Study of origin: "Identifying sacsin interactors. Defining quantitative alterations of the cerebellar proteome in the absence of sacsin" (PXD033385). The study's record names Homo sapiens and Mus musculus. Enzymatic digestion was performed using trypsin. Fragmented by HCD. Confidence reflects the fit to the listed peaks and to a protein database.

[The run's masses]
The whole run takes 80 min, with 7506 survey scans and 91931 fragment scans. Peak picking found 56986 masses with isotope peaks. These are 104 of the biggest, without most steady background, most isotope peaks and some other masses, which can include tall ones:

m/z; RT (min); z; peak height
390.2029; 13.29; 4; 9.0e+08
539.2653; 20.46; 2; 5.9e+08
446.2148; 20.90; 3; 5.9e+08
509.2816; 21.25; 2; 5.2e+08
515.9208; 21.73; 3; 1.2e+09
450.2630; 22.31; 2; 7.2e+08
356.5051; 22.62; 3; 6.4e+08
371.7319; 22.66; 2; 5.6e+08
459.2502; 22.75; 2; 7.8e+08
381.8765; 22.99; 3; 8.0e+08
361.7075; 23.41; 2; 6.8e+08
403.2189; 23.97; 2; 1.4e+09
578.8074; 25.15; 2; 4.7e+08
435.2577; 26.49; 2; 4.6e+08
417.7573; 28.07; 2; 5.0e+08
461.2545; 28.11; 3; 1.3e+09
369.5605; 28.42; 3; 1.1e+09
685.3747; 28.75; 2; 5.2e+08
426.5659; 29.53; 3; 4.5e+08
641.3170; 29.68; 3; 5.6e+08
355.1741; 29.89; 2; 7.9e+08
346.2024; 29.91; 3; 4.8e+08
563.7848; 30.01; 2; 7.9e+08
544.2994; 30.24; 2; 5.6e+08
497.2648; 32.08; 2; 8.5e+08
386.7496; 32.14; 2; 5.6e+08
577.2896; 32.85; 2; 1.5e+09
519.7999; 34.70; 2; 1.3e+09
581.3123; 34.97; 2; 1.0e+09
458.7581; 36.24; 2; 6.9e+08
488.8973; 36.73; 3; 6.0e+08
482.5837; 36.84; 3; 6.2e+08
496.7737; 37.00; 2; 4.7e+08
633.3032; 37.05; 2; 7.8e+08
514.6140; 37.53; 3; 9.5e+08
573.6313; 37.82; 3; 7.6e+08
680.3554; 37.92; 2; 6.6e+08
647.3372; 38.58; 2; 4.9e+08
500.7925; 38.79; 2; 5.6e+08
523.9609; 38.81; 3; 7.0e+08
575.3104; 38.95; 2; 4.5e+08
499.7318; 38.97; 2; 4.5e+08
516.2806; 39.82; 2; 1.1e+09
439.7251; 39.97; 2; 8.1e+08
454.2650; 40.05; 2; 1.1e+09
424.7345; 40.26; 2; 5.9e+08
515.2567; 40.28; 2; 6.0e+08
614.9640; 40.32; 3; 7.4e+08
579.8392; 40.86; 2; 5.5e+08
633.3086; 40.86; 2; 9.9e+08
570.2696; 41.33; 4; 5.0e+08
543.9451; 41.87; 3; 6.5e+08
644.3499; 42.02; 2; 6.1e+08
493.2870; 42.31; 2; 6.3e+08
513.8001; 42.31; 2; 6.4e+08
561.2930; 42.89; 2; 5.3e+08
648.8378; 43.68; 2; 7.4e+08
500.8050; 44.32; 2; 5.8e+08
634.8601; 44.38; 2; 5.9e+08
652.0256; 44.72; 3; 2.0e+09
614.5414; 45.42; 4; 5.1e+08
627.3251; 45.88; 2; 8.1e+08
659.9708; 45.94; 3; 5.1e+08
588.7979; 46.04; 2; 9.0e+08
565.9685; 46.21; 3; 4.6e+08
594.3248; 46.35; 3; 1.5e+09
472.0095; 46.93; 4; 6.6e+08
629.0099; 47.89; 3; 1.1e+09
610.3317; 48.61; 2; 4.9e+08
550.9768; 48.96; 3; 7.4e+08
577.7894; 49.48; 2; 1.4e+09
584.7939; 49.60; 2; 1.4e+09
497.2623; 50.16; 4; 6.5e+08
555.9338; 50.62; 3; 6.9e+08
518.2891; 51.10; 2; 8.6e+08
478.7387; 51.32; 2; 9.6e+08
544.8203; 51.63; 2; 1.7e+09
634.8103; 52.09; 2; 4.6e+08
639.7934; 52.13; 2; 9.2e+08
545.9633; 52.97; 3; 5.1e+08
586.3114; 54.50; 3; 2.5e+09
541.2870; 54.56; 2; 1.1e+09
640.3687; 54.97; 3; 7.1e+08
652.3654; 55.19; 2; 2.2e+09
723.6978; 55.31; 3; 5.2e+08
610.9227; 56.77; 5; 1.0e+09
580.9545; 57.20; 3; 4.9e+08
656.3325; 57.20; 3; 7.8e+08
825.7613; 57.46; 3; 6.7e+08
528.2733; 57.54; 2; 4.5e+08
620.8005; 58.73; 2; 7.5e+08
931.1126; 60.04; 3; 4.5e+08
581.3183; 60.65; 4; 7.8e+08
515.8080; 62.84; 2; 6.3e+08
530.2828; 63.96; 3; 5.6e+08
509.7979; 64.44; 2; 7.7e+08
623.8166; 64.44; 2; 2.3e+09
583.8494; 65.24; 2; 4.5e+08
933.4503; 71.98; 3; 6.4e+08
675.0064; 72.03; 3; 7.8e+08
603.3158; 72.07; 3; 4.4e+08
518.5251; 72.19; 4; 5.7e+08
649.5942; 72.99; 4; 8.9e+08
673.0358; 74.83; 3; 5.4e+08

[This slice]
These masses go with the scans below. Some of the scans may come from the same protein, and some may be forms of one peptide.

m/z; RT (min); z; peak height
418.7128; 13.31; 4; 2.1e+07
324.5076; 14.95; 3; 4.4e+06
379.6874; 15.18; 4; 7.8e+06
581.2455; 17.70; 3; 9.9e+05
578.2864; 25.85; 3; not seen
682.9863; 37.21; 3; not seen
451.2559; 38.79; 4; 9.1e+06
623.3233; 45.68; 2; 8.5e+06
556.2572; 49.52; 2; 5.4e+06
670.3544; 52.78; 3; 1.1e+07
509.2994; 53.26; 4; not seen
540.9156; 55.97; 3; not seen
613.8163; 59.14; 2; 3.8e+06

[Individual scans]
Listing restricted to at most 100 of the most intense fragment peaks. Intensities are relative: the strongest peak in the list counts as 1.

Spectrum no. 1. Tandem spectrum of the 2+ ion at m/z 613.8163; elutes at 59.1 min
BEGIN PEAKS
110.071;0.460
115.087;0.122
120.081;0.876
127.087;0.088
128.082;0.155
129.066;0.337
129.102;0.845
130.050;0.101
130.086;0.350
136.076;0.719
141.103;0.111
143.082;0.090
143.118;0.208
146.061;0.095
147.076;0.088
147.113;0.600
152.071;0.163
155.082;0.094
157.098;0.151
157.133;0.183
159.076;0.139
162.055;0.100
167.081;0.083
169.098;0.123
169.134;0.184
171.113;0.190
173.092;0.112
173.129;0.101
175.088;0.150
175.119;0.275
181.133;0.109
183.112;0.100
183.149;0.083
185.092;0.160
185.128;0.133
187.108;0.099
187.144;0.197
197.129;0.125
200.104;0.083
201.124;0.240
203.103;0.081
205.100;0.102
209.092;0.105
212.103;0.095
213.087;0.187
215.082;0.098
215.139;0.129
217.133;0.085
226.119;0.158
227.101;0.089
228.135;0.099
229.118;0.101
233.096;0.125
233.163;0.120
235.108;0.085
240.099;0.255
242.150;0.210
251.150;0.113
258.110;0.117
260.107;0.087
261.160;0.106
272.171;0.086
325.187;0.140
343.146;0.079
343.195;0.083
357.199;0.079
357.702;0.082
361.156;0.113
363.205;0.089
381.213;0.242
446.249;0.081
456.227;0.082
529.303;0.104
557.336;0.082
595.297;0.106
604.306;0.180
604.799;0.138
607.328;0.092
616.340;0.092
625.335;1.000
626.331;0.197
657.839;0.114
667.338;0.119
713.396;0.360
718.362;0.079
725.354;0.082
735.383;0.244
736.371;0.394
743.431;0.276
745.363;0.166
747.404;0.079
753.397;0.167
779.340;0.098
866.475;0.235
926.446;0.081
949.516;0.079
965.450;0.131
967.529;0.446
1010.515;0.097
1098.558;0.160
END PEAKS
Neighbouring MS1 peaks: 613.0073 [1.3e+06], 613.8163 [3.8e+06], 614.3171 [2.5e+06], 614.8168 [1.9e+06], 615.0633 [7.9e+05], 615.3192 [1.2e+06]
Proposed peptides:
1. GAMTLQPFSFK (confident)
Source protein: Leucine-rich repeat LGI family member 2 (Lgi2, Q8K4Z0)
Fragment assignments:
  625.335 y5
  120.081 Imm-F
  129.102 y1-H2O
  147.113 y1
  967.529 y8
  736.371 y6-NH3
  130.086 y1-NH3
  129.066 b2
  735.383 y6-H2O
  381.213 y3
  866.475 y7
  753.397 y6
  1098.558 y9
  325.187 internal TLQ-H2O
  604.799 precursor-H2O 2+
  361.156 b4
  607.328 y5-H2O
  363.205 y3-H2O
  260.107 b3
  343.195 internal TLQ
  456.227 b5-H2O
  949.516 y8-H2O
  343.146 b4-H2O

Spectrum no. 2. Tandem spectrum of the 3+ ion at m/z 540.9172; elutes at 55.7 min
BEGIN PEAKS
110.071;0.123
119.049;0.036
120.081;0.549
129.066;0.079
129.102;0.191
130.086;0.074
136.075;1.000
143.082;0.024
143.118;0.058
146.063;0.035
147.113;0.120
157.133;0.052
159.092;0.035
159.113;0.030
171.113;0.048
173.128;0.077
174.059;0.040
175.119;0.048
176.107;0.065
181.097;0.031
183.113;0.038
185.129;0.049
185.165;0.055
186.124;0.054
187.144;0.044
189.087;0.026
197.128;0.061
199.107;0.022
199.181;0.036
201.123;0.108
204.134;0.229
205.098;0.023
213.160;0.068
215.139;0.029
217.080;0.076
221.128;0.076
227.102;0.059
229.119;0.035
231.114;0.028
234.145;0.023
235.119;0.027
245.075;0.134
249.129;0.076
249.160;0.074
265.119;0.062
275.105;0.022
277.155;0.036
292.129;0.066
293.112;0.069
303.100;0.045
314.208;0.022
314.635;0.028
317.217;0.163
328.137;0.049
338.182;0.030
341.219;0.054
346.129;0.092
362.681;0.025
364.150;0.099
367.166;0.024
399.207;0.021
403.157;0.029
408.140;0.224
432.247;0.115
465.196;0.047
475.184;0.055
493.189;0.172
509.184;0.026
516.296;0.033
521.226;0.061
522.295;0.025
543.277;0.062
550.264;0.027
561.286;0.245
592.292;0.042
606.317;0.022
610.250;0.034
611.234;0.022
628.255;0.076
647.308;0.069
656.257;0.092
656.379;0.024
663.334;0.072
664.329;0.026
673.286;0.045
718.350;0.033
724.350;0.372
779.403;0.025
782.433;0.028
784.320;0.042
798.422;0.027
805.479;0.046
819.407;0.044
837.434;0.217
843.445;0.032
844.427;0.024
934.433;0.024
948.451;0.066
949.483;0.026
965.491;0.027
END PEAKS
Proposed peptides:
1. FTDEYQLYEDIGK (confident)
Source protein: Calcium/calmodulin-dependent protein kinase type II subunit beta (Camk2b, P28652)
Fragment assignments:
  136.075 Imm-Y
  120.081 Imm-F
  724.350 y6
  561.286 y5
  204.134 y2
  408.140 internal DEY
  837.434 y7
  129.102 y1-H2O
  493.189 b4
  317.217 y3
  245.075 internal DE
  147.113 y1
  432.247 y4
  201.123 internal DI-CO
  364.150 b3
  656.257 b5
  221.128 a2
  217.080 internal TD
  130.086 y1-NH3
  249.160 internal LY-CO
  293.112 internal EY
  292.129 internal YQ
  265.119 internal EY-CO
  543.277 y5-H2O
  521.226 internal LYED
  143.118 internal IG-CO
  475.184 b4-H2O
  186.124 y2-H2O
  171.113 internal IG
  465.196 a4
  784.320 b6
  277.155 internal LY
  229.119 internal DI
  159.113 y3 2+
  231.114 b2-H2O
  965.491 y8
  509.184 internal TDEY
  189.087 internal TD-CO
  362.681 y6 2+
  275.105 internal EY-H2O

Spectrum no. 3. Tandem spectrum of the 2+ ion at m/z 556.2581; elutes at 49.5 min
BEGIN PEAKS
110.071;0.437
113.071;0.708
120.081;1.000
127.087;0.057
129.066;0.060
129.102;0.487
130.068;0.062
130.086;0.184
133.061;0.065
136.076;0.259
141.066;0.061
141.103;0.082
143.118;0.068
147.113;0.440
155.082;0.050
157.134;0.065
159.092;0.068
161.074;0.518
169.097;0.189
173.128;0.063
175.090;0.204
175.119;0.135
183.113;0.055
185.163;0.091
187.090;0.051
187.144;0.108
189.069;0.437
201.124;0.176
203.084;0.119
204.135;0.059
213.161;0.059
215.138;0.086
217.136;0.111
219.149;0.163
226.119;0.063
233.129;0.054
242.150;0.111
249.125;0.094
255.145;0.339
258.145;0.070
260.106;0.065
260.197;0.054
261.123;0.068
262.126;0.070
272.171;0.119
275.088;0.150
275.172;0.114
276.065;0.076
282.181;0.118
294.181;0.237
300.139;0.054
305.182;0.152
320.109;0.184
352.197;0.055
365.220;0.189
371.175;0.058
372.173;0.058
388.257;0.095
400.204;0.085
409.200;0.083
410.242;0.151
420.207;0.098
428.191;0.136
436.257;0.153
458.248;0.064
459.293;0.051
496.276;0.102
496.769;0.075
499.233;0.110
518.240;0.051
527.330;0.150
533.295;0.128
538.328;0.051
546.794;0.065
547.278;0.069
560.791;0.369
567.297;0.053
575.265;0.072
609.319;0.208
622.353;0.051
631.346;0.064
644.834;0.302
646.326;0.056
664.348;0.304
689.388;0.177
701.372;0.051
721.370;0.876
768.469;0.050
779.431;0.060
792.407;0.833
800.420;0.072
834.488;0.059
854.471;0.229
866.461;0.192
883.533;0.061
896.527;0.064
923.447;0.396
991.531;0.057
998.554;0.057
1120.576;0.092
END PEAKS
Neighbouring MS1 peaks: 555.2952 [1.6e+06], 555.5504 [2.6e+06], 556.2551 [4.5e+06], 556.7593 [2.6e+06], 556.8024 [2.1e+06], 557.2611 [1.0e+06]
Proposed peptides:
1. GMMAGPMAAFK (confident)
Source protein: Cytokine-like nuclear factor N-PAC (Glyr1, Q922P9)
Fragment assignments:
  120.081 Imm-F
  721.370 y7
  792.407 y8
  161.074 a2
  129.102 y1-H2O
  147.113 y1
  189.069 b2
  923.447 y9
  664.348 y6
  294.181 y2
  365.220 y3
  320.109 b3
  130.086 y1-NH3
  436.257 y4
  260.106 internal MAG
  226.119 internal AGP
  371.175 internal PMAA
  300.139 internal PMA
  567.297 y5
  518.240 internal PMAAF
Looks chimeric with: RLEAELAAHEPAIQGVLDTGK [z=4] - y2 204.135, y3 305.182, y4 420.207, y5 533.295, y7 689.388, b8 854.471, b9 991.531, b10 1120.576

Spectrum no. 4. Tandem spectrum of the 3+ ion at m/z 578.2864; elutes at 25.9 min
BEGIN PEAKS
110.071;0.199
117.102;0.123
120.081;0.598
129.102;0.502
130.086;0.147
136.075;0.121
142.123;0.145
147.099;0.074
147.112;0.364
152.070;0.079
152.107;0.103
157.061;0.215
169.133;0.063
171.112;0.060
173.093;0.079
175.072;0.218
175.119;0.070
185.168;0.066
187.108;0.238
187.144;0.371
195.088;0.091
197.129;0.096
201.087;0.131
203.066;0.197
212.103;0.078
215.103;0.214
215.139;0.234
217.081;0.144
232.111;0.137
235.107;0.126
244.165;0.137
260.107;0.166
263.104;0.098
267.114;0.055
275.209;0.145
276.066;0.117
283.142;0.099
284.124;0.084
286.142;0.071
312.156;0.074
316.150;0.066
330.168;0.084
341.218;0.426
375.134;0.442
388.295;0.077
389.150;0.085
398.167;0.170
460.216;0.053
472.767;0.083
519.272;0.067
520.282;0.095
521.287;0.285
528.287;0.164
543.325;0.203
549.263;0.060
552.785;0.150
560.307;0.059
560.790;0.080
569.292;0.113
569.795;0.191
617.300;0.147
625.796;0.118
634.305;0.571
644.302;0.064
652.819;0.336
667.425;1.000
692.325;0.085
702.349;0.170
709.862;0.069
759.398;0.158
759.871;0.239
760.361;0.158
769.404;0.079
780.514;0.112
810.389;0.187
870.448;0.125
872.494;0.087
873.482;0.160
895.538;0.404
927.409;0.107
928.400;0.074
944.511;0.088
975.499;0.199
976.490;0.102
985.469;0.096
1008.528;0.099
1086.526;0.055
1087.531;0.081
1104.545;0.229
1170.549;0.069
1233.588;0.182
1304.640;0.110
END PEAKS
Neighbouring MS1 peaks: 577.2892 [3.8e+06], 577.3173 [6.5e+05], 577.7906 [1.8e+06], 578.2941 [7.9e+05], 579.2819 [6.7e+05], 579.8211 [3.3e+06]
Proposed peptides:
1. LTDVAEECQNNQLKK (confident)
Source protein: 1-phosphatidylinositol 4,5-bisphosphate phosphodiesterase beta-1 (Plcb1, Q9Z1B3)
Fragment assignments:
  129.102 y1-H2O
  187.144 a2
  147.112 y1
  652.819 y11 2+
  759.871 y13 2+
  215.139 b2
  1104.545 y9
  975.499 y8
  810.389 y14 2+
  1233.588 y10
  702.349 y12 2+
  552.785 y9 2+
  130.086 y1-NH3
  617.300 y10 2+
  275.209 y2
  1304.640 y11
  197.129 b2-H2O
  872.494 y7
  330.168 b3
  1087.531 y9-NH3
  388.295 y3
  312.156 b3-H2O
  286.142 internal DVA
  316.150 internal TDV
  644.302 y11-NH3 2+
  1086.526 y9-H2O

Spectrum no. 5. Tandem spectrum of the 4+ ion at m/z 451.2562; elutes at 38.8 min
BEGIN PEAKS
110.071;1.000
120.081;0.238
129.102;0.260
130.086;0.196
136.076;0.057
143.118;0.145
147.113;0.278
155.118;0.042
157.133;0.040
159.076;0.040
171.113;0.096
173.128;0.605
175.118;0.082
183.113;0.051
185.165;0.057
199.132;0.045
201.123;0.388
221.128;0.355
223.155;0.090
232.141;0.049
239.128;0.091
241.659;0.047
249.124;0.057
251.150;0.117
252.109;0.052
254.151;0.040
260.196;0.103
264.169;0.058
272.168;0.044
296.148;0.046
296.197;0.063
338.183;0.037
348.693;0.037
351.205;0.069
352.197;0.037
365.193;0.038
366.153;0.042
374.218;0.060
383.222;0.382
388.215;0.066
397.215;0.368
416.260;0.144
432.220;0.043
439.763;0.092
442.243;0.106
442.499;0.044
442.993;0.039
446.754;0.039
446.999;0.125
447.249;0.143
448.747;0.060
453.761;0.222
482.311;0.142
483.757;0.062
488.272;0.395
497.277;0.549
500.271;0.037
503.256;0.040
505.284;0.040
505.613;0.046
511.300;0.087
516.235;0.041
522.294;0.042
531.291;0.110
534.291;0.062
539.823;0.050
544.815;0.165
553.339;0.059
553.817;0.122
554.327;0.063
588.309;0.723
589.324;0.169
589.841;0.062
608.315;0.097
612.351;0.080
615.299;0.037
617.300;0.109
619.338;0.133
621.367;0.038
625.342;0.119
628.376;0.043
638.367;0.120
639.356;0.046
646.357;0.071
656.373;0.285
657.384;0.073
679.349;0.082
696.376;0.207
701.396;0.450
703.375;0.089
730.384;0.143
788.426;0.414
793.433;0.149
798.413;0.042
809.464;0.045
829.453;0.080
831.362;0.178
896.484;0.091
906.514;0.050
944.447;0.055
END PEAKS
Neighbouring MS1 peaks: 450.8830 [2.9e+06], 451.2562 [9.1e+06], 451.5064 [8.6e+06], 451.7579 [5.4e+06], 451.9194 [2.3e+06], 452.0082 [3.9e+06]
Proposed peptides:
1. GLRDLTHLSLANNHIK (confident)
Source protein: a variant or close relative of Leucine-rich repeat LGI family member 2 (Lgi2, Q8K4Z0)
Fragment assignments:
  110.071 Imm-H
  173.128 internal LS-CO
  497.277 b9 2+
  488.272 b9-H2O 2+
  201.123 internal LS
  397.215 b7 2+
  656.373 b6
  147.113 y1
  129.102 y1-H2O
  453.761 b8 2+
  696.376 y6
  130.086 y1-NH3
  544.815 b10-H2O 2+
  793.433 b7
  143.118 a2
  447.249 precursor-NH3 4+ M+1
  446.999 precursor-NH3 4+
  553.817 b10 2+
  638.367 b6-H2O
  625.342 y5
  251.150 internal HL
  442.243 b4
  260.196 y2
  608.315 y5-NH3
  171.113 b2
  896.484 y8
  223.155 internal HL-CO
  703.375 b13 2+
  511.300 y4
  679.349 y6-NH3
  646.357 b12 2+
  388.215 b7-H2O 2+
  448.747 y8 2+
  252.109 internal NH
  183.113 internal LS-H2O
  906.514 b8
  199.132 y3 2+
  809.464 y7
  628.376 a6
  366.153 internal NNH
  505.284 y9 2+
  446.754 precursor-H2O 4+
  365.193 internal NHI
  348.693 y6 2+
  338.183 internal HLS
  352.197 internal LTH
Looks chimeric with: LGITHVLNAAEGR [z=3] - y1 175.118, y2 232.141, y4 432.220, y5 503.256, y6 617.300, b6 621.367, y7 730.384, y8 829.453

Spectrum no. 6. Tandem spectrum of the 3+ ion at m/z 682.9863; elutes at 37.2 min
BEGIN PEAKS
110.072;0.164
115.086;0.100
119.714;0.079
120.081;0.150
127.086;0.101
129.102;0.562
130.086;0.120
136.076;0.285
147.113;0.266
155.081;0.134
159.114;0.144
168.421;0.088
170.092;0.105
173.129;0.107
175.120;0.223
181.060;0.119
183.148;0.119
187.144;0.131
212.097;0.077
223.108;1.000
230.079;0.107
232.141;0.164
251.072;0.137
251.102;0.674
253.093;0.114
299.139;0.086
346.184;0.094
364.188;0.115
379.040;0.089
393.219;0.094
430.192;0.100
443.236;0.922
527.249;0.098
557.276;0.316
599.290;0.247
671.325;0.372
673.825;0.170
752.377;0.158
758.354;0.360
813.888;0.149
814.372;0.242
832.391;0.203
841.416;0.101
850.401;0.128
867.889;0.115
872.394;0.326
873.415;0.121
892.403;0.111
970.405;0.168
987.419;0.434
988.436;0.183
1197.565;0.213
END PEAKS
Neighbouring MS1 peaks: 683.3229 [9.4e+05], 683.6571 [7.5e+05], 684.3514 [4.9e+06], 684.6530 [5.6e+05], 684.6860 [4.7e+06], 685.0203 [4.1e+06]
Proposed peptides:
1. SYLGPGSTSPLDNSNNPNGR (confident)
Source protein: Sodium-dependent neutral amino acid transporter SLC6A17 (Slc6a17, Q8BJI1)
Fragment assignments:
  223.108 a2
  443.236 y4
  251.102 b2
  987.419 y9
  671.325 y6
  758.354 y7
  872.394 y8
  557.276 y5
  136.076 Imm-Y
  599.290 y11 2+
  175.120 y1
  1197.565 y11
  832.391 b9-H2O
  970.405 y9-NH3
  232.141 y2
  813.888 y16 2+
  155.081 internal GP
  850.401 b9
  364.188 b3
  230.079 internal DN
  127.086 internal GP-CO
  430.192 internal LDNS
  527.249 internal PLDNS
  346.184 y3

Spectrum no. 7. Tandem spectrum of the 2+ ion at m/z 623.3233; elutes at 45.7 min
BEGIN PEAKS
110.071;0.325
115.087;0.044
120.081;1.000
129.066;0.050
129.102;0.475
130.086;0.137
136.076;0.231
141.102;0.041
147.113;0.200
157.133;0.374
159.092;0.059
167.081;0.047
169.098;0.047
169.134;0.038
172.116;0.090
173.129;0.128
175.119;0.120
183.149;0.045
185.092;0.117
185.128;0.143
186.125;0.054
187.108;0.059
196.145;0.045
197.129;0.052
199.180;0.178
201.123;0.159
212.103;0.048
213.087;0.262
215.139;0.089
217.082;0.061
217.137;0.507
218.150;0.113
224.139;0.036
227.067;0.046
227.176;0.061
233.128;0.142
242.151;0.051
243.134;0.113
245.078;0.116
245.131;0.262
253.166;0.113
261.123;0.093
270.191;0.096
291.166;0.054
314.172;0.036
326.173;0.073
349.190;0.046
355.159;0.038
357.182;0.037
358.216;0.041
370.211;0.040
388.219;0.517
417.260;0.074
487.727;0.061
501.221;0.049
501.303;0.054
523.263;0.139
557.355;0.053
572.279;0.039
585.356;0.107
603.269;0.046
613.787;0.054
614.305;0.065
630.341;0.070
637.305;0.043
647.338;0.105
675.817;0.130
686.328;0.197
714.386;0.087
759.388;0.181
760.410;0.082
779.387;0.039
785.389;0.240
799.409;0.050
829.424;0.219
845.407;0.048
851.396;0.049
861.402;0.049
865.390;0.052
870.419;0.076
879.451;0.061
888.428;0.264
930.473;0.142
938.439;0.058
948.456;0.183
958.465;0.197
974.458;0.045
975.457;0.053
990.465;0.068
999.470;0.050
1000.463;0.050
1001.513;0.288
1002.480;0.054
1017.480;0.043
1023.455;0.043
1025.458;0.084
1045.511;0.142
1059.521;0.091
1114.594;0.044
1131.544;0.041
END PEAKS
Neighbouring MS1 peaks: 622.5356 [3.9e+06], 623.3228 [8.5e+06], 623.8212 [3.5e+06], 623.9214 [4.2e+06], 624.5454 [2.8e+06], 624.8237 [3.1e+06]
Proposed peptides:
1. MLLEEEIPSGK (confident)
Source protein: Abl interactor 1 (Abi1, Q8CBW3)
Fragment assignments:
  388.219 y4
  217.137 a2
  129.102 y1-H2O
  1001.513 y9
  888.428 y8
  245.131 b2
  147.113 y1
  759.388 y7
  130.086 y1-NH3
  870.419 y8-H2O
  630.341 y6
  187.108 y2-NH3
  291.166 y3
  186.125 y2-H2O
  501.303 y5
  242.151 y5-H2O 2+
  501.221 internal LEEE
  1114.594 y10
  358.216 b3
  370.211 y4-H2O

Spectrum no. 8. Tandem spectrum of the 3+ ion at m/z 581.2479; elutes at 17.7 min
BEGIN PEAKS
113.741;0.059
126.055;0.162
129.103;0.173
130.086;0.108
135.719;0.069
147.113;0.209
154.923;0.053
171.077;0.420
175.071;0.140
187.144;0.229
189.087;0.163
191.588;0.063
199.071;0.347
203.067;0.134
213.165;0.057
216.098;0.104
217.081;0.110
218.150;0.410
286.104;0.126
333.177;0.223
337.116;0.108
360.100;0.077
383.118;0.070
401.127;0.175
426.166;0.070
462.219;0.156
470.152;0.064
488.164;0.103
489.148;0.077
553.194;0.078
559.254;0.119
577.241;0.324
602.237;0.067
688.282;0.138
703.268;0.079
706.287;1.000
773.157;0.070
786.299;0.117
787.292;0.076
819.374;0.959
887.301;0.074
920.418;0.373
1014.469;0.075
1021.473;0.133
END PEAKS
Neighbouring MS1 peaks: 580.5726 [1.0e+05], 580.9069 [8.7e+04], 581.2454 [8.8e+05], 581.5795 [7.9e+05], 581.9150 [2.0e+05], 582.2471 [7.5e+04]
Proposed peptides:
1. ESSDSTNTTIEDEDAK (confident)
Source protein: Calcium/calmodulin-dependent protein kinase type II subunit beta (Camk2b, P28652)
Fragment assignments:
  706.287 y6
  819.374 y7
  218.150 y2
  920.418 y8
  199.071 b2-H2O
  577.241 y5
  333.177 y3
  147.113 y1
  401.127 b4-H2O
  129.103 y1-H2O
  189.087 a2
  462.219 y4
  175.071 internal SS
  688.282 y6-H2O
  203.067 internal SD
  1021.473 y9
  286.104 b3-H2O
  559.254 y10-H2O 2+
  217.081 b2
  130.086 y1-NH3
  216.098 internal TN
  488.164 b5-H2O
  489.148 internal EDED

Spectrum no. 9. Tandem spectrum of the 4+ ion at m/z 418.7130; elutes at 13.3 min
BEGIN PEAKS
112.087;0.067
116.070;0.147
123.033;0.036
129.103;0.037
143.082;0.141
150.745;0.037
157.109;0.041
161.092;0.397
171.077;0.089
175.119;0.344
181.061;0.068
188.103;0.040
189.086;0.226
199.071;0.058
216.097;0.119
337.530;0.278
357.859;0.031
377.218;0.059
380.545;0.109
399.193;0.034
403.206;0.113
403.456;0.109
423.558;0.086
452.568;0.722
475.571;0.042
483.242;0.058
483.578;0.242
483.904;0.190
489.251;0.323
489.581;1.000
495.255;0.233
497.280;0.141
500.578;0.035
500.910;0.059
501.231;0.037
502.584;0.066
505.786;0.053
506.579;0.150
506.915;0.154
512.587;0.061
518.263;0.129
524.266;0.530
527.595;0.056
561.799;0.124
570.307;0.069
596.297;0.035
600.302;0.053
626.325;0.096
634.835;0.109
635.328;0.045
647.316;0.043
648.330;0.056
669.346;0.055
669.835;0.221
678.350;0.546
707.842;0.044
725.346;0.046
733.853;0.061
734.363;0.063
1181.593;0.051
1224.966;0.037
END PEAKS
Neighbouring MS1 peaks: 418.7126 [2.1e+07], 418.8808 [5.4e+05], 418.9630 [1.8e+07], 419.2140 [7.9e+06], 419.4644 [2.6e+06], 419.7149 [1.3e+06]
Proposed peptides:
1. TSQSEETRVWHRR (confident)
Source protein: Calcium/calmodulin-dependent protein kinase type II subunit beta (Camk2b, P28652) (or a close relative)
Fragment assignments:
  452.568 y10 3+
  678.350 y10 2+
  524.266 y12 3+
  161.092 a2
  175.119 y1
  337.530 y7 3+
  495.255 y11 3+
  189.086 b2
  669.835 y10-NH3 2+
  497.280 y7-NH3 2+
  561.799 y8-NH3 2+
  216.097 internal SQ
  380.545 y8 3+
  634.835 y9 2+
  626.325 y9-NH3 2+
  171.077 b2-H2O
  423.558 y9 3+
  570.307 y8 2+
  112.087 Imm-R-NH3
  377.218 y5 2+
  669.346 y10-H2O 2+
  505.786 y7 2+
  157.109 y1-H2O
  188.103 internal SQ-CO
  501.231 b9-NH3 2+

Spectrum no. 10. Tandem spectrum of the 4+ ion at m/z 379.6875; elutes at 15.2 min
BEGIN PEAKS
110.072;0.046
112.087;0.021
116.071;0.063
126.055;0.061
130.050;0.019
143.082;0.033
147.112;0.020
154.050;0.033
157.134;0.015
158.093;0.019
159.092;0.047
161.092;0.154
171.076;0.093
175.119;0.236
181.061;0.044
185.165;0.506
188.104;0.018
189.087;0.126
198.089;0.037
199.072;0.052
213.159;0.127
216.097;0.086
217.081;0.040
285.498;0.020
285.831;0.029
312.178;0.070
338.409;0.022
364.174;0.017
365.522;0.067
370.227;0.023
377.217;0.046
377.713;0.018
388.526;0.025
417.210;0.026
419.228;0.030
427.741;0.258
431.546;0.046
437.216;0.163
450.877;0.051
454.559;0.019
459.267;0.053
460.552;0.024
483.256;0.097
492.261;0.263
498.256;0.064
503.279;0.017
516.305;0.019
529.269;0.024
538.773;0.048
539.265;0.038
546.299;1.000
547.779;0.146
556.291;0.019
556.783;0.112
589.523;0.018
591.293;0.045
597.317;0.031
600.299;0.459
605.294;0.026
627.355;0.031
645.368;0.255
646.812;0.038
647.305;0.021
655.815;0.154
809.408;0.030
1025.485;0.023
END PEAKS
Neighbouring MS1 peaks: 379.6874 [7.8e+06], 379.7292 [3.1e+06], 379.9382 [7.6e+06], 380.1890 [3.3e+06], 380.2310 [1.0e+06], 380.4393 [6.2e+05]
Against scan 9, this peptide measures about 156.10 Da lighter. The peaks in common include scan 9's b2 and y1. Shifted by that mass, divided by the ion's charge: that scan's y7 2+ to 427.741 (y6 2+ here), y7 3+ to 285.498 (y6 3+ here), y8 2+ to 492.261 (y7 2+ here), y9 2+ to 556.783 (y8 2+ here), y10 2+ to 600.299 (y9 2+ here).
Proposed peptides:
1. TSQSEETRVWHR (confident)
Source protein: Calcium/calmodulin-dependent protein kinase type II subunit beta (Camk2b, P28652) (or a close relative)
Fragment assignments:
  600.299 y9 2+
  492.261 y7 2+
  427.741 y6 2+
  175.119 y1
  655.815 y10-NH3 2+
  161.092 a2
  547.779 y8-H2O 2+
  189.087 b2
  556.783 y8 2+
  483.256 y7-H2O 2+
  171.076 b2-H2O
  216.097 internal SQ
  312.178 y2
  498.256 y3
  199.072 internal SE-H2O
  159.092 Imm-W
  377.217 y5 2+
  110.072 Imm-H
  591.293 y9-H2O 2+
  217.081 internal SE
  198.089 internal SQ-H2O
  419.228 y6-NH3 2+
  112.087 Imm-R-NH3
  285.498 y6 3+
  158.093 y1-NH3
  188.104 internal SQ-CO

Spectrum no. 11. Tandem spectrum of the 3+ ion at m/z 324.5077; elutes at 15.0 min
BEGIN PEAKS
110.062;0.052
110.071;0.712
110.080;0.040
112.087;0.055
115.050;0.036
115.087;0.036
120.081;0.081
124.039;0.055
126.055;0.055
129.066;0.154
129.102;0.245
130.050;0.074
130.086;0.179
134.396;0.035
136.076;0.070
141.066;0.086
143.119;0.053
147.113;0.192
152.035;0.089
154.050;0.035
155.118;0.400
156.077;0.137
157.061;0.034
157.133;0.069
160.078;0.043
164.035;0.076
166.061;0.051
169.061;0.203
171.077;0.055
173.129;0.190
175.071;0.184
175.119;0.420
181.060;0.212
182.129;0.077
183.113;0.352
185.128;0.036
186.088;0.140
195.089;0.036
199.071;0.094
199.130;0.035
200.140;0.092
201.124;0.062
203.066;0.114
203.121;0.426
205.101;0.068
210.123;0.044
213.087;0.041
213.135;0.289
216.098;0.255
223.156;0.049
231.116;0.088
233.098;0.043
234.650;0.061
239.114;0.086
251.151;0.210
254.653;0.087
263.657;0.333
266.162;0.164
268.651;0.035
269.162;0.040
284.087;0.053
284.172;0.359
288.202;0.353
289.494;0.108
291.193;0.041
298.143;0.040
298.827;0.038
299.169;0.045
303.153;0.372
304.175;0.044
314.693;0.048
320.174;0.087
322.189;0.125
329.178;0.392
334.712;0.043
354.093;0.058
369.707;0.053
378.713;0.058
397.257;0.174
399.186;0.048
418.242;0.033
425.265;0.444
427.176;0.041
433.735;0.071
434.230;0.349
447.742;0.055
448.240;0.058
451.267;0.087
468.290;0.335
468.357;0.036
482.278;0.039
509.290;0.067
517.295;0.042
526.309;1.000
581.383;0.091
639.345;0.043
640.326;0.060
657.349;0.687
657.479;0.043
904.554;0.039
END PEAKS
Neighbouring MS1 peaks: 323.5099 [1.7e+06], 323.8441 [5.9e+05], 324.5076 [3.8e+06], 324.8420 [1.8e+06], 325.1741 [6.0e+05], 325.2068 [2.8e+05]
Proposed peptides:
1. SQVMTHLR (confident)
Source protein: Amyloid-beta precursor protein (App, P12023)
Fragment assignments:
  526.309 y4
  110.071 Imm-H
  657.349 y5
  425.265 y3
  203.121 internal VM-CO
  175.119 y1
  329.178 y5 2+
  288.202 y2
  434.230 y7-NH3 2+
  263.657 y4 2+
  213.135 y3 2+
  216.098 b2
  251.151 internal HL
  199.071 b2-NH3
  231.116 internal VM
  254.653 y4-H2O 2+
  320.174 y5-H2O 2+
  239.114 internal TH
  433.735 y7-H2O 2+
  640.326 y5-NH3
  378.713 y6 2+
  112.087 Imm-R-NH3
  369.707 y6-H2O 2+
  223.156 internal HL-CO
  639.345 y5-H2O
  298.143 b3-NH3

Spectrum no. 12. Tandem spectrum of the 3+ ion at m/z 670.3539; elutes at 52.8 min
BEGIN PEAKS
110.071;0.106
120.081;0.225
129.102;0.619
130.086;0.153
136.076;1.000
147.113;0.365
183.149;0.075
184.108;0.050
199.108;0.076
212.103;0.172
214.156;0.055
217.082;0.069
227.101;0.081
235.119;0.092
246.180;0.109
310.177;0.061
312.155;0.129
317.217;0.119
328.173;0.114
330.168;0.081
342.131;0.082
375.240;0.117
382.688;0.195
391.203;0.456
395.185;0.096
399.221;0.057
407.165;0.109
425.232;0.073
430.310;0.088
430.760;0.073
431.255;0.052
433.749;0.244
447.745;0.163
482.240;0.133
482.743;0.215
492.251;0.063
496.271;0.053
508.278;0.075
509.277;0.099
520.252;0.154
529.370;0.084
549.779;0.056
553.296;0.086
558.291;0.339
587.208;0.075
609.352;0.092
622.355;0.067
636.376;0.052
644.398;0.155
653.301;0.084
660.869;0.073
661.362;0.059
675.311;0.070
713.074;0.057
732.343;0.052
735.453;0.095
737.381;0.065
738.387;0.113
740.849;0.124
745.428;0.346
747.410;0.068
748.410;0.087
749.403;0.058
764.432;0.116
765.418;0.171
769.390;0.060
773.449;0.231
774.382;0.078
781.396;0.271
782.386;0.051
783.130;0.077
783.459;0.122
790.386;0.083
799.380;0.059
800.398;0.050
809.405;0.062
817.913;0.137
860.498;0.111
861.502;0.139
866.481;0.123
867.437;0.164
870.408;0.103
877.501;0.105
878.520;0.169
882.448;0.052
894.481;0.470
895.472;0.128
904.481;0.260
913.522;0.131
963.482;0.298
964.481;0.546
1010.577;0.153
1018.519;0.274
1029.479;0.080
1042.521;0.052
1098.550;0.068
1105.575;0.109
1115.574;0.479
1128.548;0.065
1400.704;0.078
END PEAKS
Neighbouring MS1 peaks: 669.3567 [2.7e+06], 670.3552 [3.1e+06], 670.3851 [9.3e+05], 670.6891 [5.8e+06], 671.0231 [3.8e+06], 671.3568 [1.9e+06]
Proposed peptides:
1. KFVPHGDIPNMEDVLAVK (confident)
Source protein: Leucine-rich repeat LGI family member 2 (Lgi2, Q8K4Z0)
Fragment assignments:
  129.102 y1-H2O
  1115.574 y10
  894.481 b8
  391.203 b7 2+
  147.113 y1
  558.291 y10 2+
  1018.519 y9
  781.396 b7
  904.481 y8
  773.449 y7
  120.081 Imm-F
  382.688 b7-NH3 2+
  212.103 internal PN
  867.437 y16 2+
  447.745 b8 2+
  644.398 y6
  520.252 internal PHGDI
  130.086 y1-NH3
  817.913 y15 2+
  740.849 b13 2+
  317.217 y3
  375.240 b3
  407.165 internal PHGD
  1105.575 b10
  246.180 y2
  110.071 Imm-H
  609.352 b5
  235.119 internal PH
  430.310 y4
  553.296 b10 2+
  529.370 y5
  790.386 b14 2+
  1400.704 y13
  587.208 internal PNMED
  1098.550 y10-NH3
  809.405 y15-NH3 2+
  769.390 y14 2+
  399.221 internal DVLA
  549.779 y10-NH3 2+
  496.271 b9 2+
  882.448 b16 2+
  732.343 b13-NH3 2+
  184.108 internal PN-CO

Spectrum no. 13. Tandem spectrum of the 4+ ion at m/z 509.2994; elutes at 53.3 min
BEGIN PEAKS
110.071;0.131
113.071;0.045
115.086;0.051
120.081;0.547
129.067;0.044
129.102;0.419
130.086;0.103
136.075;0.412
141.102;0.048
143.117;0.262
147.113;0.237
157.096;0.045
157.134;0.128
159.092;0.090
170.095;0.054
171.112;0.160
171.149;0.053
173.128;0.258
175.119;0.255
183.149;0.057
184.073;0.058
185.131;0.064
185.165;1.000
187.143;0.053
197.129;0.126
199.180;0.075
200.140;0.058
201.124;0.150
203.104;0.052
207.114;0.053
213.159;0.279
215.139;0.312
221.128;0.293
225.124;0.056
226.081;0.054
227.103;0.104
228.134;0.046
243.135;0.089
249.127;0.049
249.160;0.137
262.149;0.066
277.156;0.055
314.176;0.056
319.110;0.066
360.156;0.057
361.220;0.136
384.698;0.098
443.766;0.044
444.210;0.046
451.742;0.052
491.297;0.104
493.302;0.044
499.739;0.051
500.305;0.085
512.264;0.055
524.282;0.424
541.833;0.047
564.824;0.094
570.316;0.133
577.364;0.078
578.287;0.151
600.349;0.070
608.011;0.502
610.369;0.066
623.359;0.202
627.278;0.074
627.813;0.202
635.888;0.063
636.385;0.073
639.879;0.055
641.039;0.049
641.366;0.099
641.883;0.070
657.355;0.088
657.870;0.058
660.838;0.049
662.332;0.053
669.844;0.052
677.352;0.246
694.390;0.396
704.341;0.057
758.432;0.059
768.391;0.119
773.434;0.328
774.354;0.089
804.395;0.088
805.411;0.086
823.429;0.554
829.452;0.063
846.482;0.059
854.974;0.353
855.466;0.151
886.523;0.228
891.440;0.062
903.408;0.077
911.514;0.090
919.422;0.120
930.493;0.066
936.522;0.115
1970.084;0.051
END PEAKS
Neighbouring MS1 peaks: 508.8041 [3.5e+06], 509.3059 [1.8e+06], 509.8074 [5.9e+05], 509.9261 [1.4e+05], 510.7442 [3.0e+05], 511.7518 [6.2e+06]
Proposed peptides:
1. LVLYDRPLKIEAVYVSR (confident)
Source protein: RNA-binding protein 15 (Rbm15, Q0VBL3)
Fragment assignments:
  185.165 a2
  823.429 y7
  608.011 y15 3+
  524.282 y4
  136.075 Imm-Y
  694.390 y6
  854.974 y14 2+
  773.434 y13 2+
  215.139 internal IE-CO
  213.159 b2
  143.117 internal AV-CO
  175.119 y1
  171.112 internal AV
  249.160 internal LY-CO
  361.220 y3
  570.316 y14 3+
  936.522 y8
  911.514 y15 2+
  243.135 internal IE
  805.411 y7-H2O
  262.149 y2
  225.124 internal IE-H2O
  277.156 internal LY
  641.039 y16 3+

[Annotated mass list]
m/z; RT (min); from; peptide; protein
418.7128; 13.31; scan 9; TSQSEETRVWHRR; Camk2b (or a close relative)
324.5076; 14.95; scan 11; SQVMTHLR; App
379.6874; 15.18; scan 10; TSQSEETRVWHR; Camk2b (or a close relative)
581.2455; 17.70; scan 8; ESSDSTNTTIEDEDAK; Camk2b
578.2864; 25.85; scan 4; LTDVAEECQNNQLKK; Plcb1
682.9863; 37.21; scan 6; SYLGPGSTSPLDNSNNPNGR; Slc6a17
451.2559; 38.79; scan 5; GLRDLTHLSLANNHIK; a variant or close relative of Lgi2
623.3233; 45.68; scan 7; MLLEEEIPSGK; Abi1
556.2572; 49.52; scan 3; GMMAGPMAAFK; Glyr1
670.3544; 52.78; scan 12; KFVPHGDIPNMEDVLAVK; Lgi2
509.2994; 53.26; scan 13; LVLYDRPLKIEAVYVSR; Rbm15
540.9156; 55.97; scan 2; FTDEYQLYEDIGK; Camk2b
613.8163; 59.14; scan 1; GAMTLQPFSFK; Lgi2

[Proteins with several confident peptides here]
- Scans 1, 5 and 12: 3 peptides of Leucine-rich repeat LGI family member 2 (Lgi2, Q8K4Z0) or of its close relatives.
- Scans 2, 8, 9 and 10: 4 peptides of Calcium/calmodulin-dependent protein kinase type II subunit beta (Camk2b, P28652). These scans cover residues 10-22, 393-408 and 510-522 of its 542 residues. 2 of the peptides could also come from a close relative.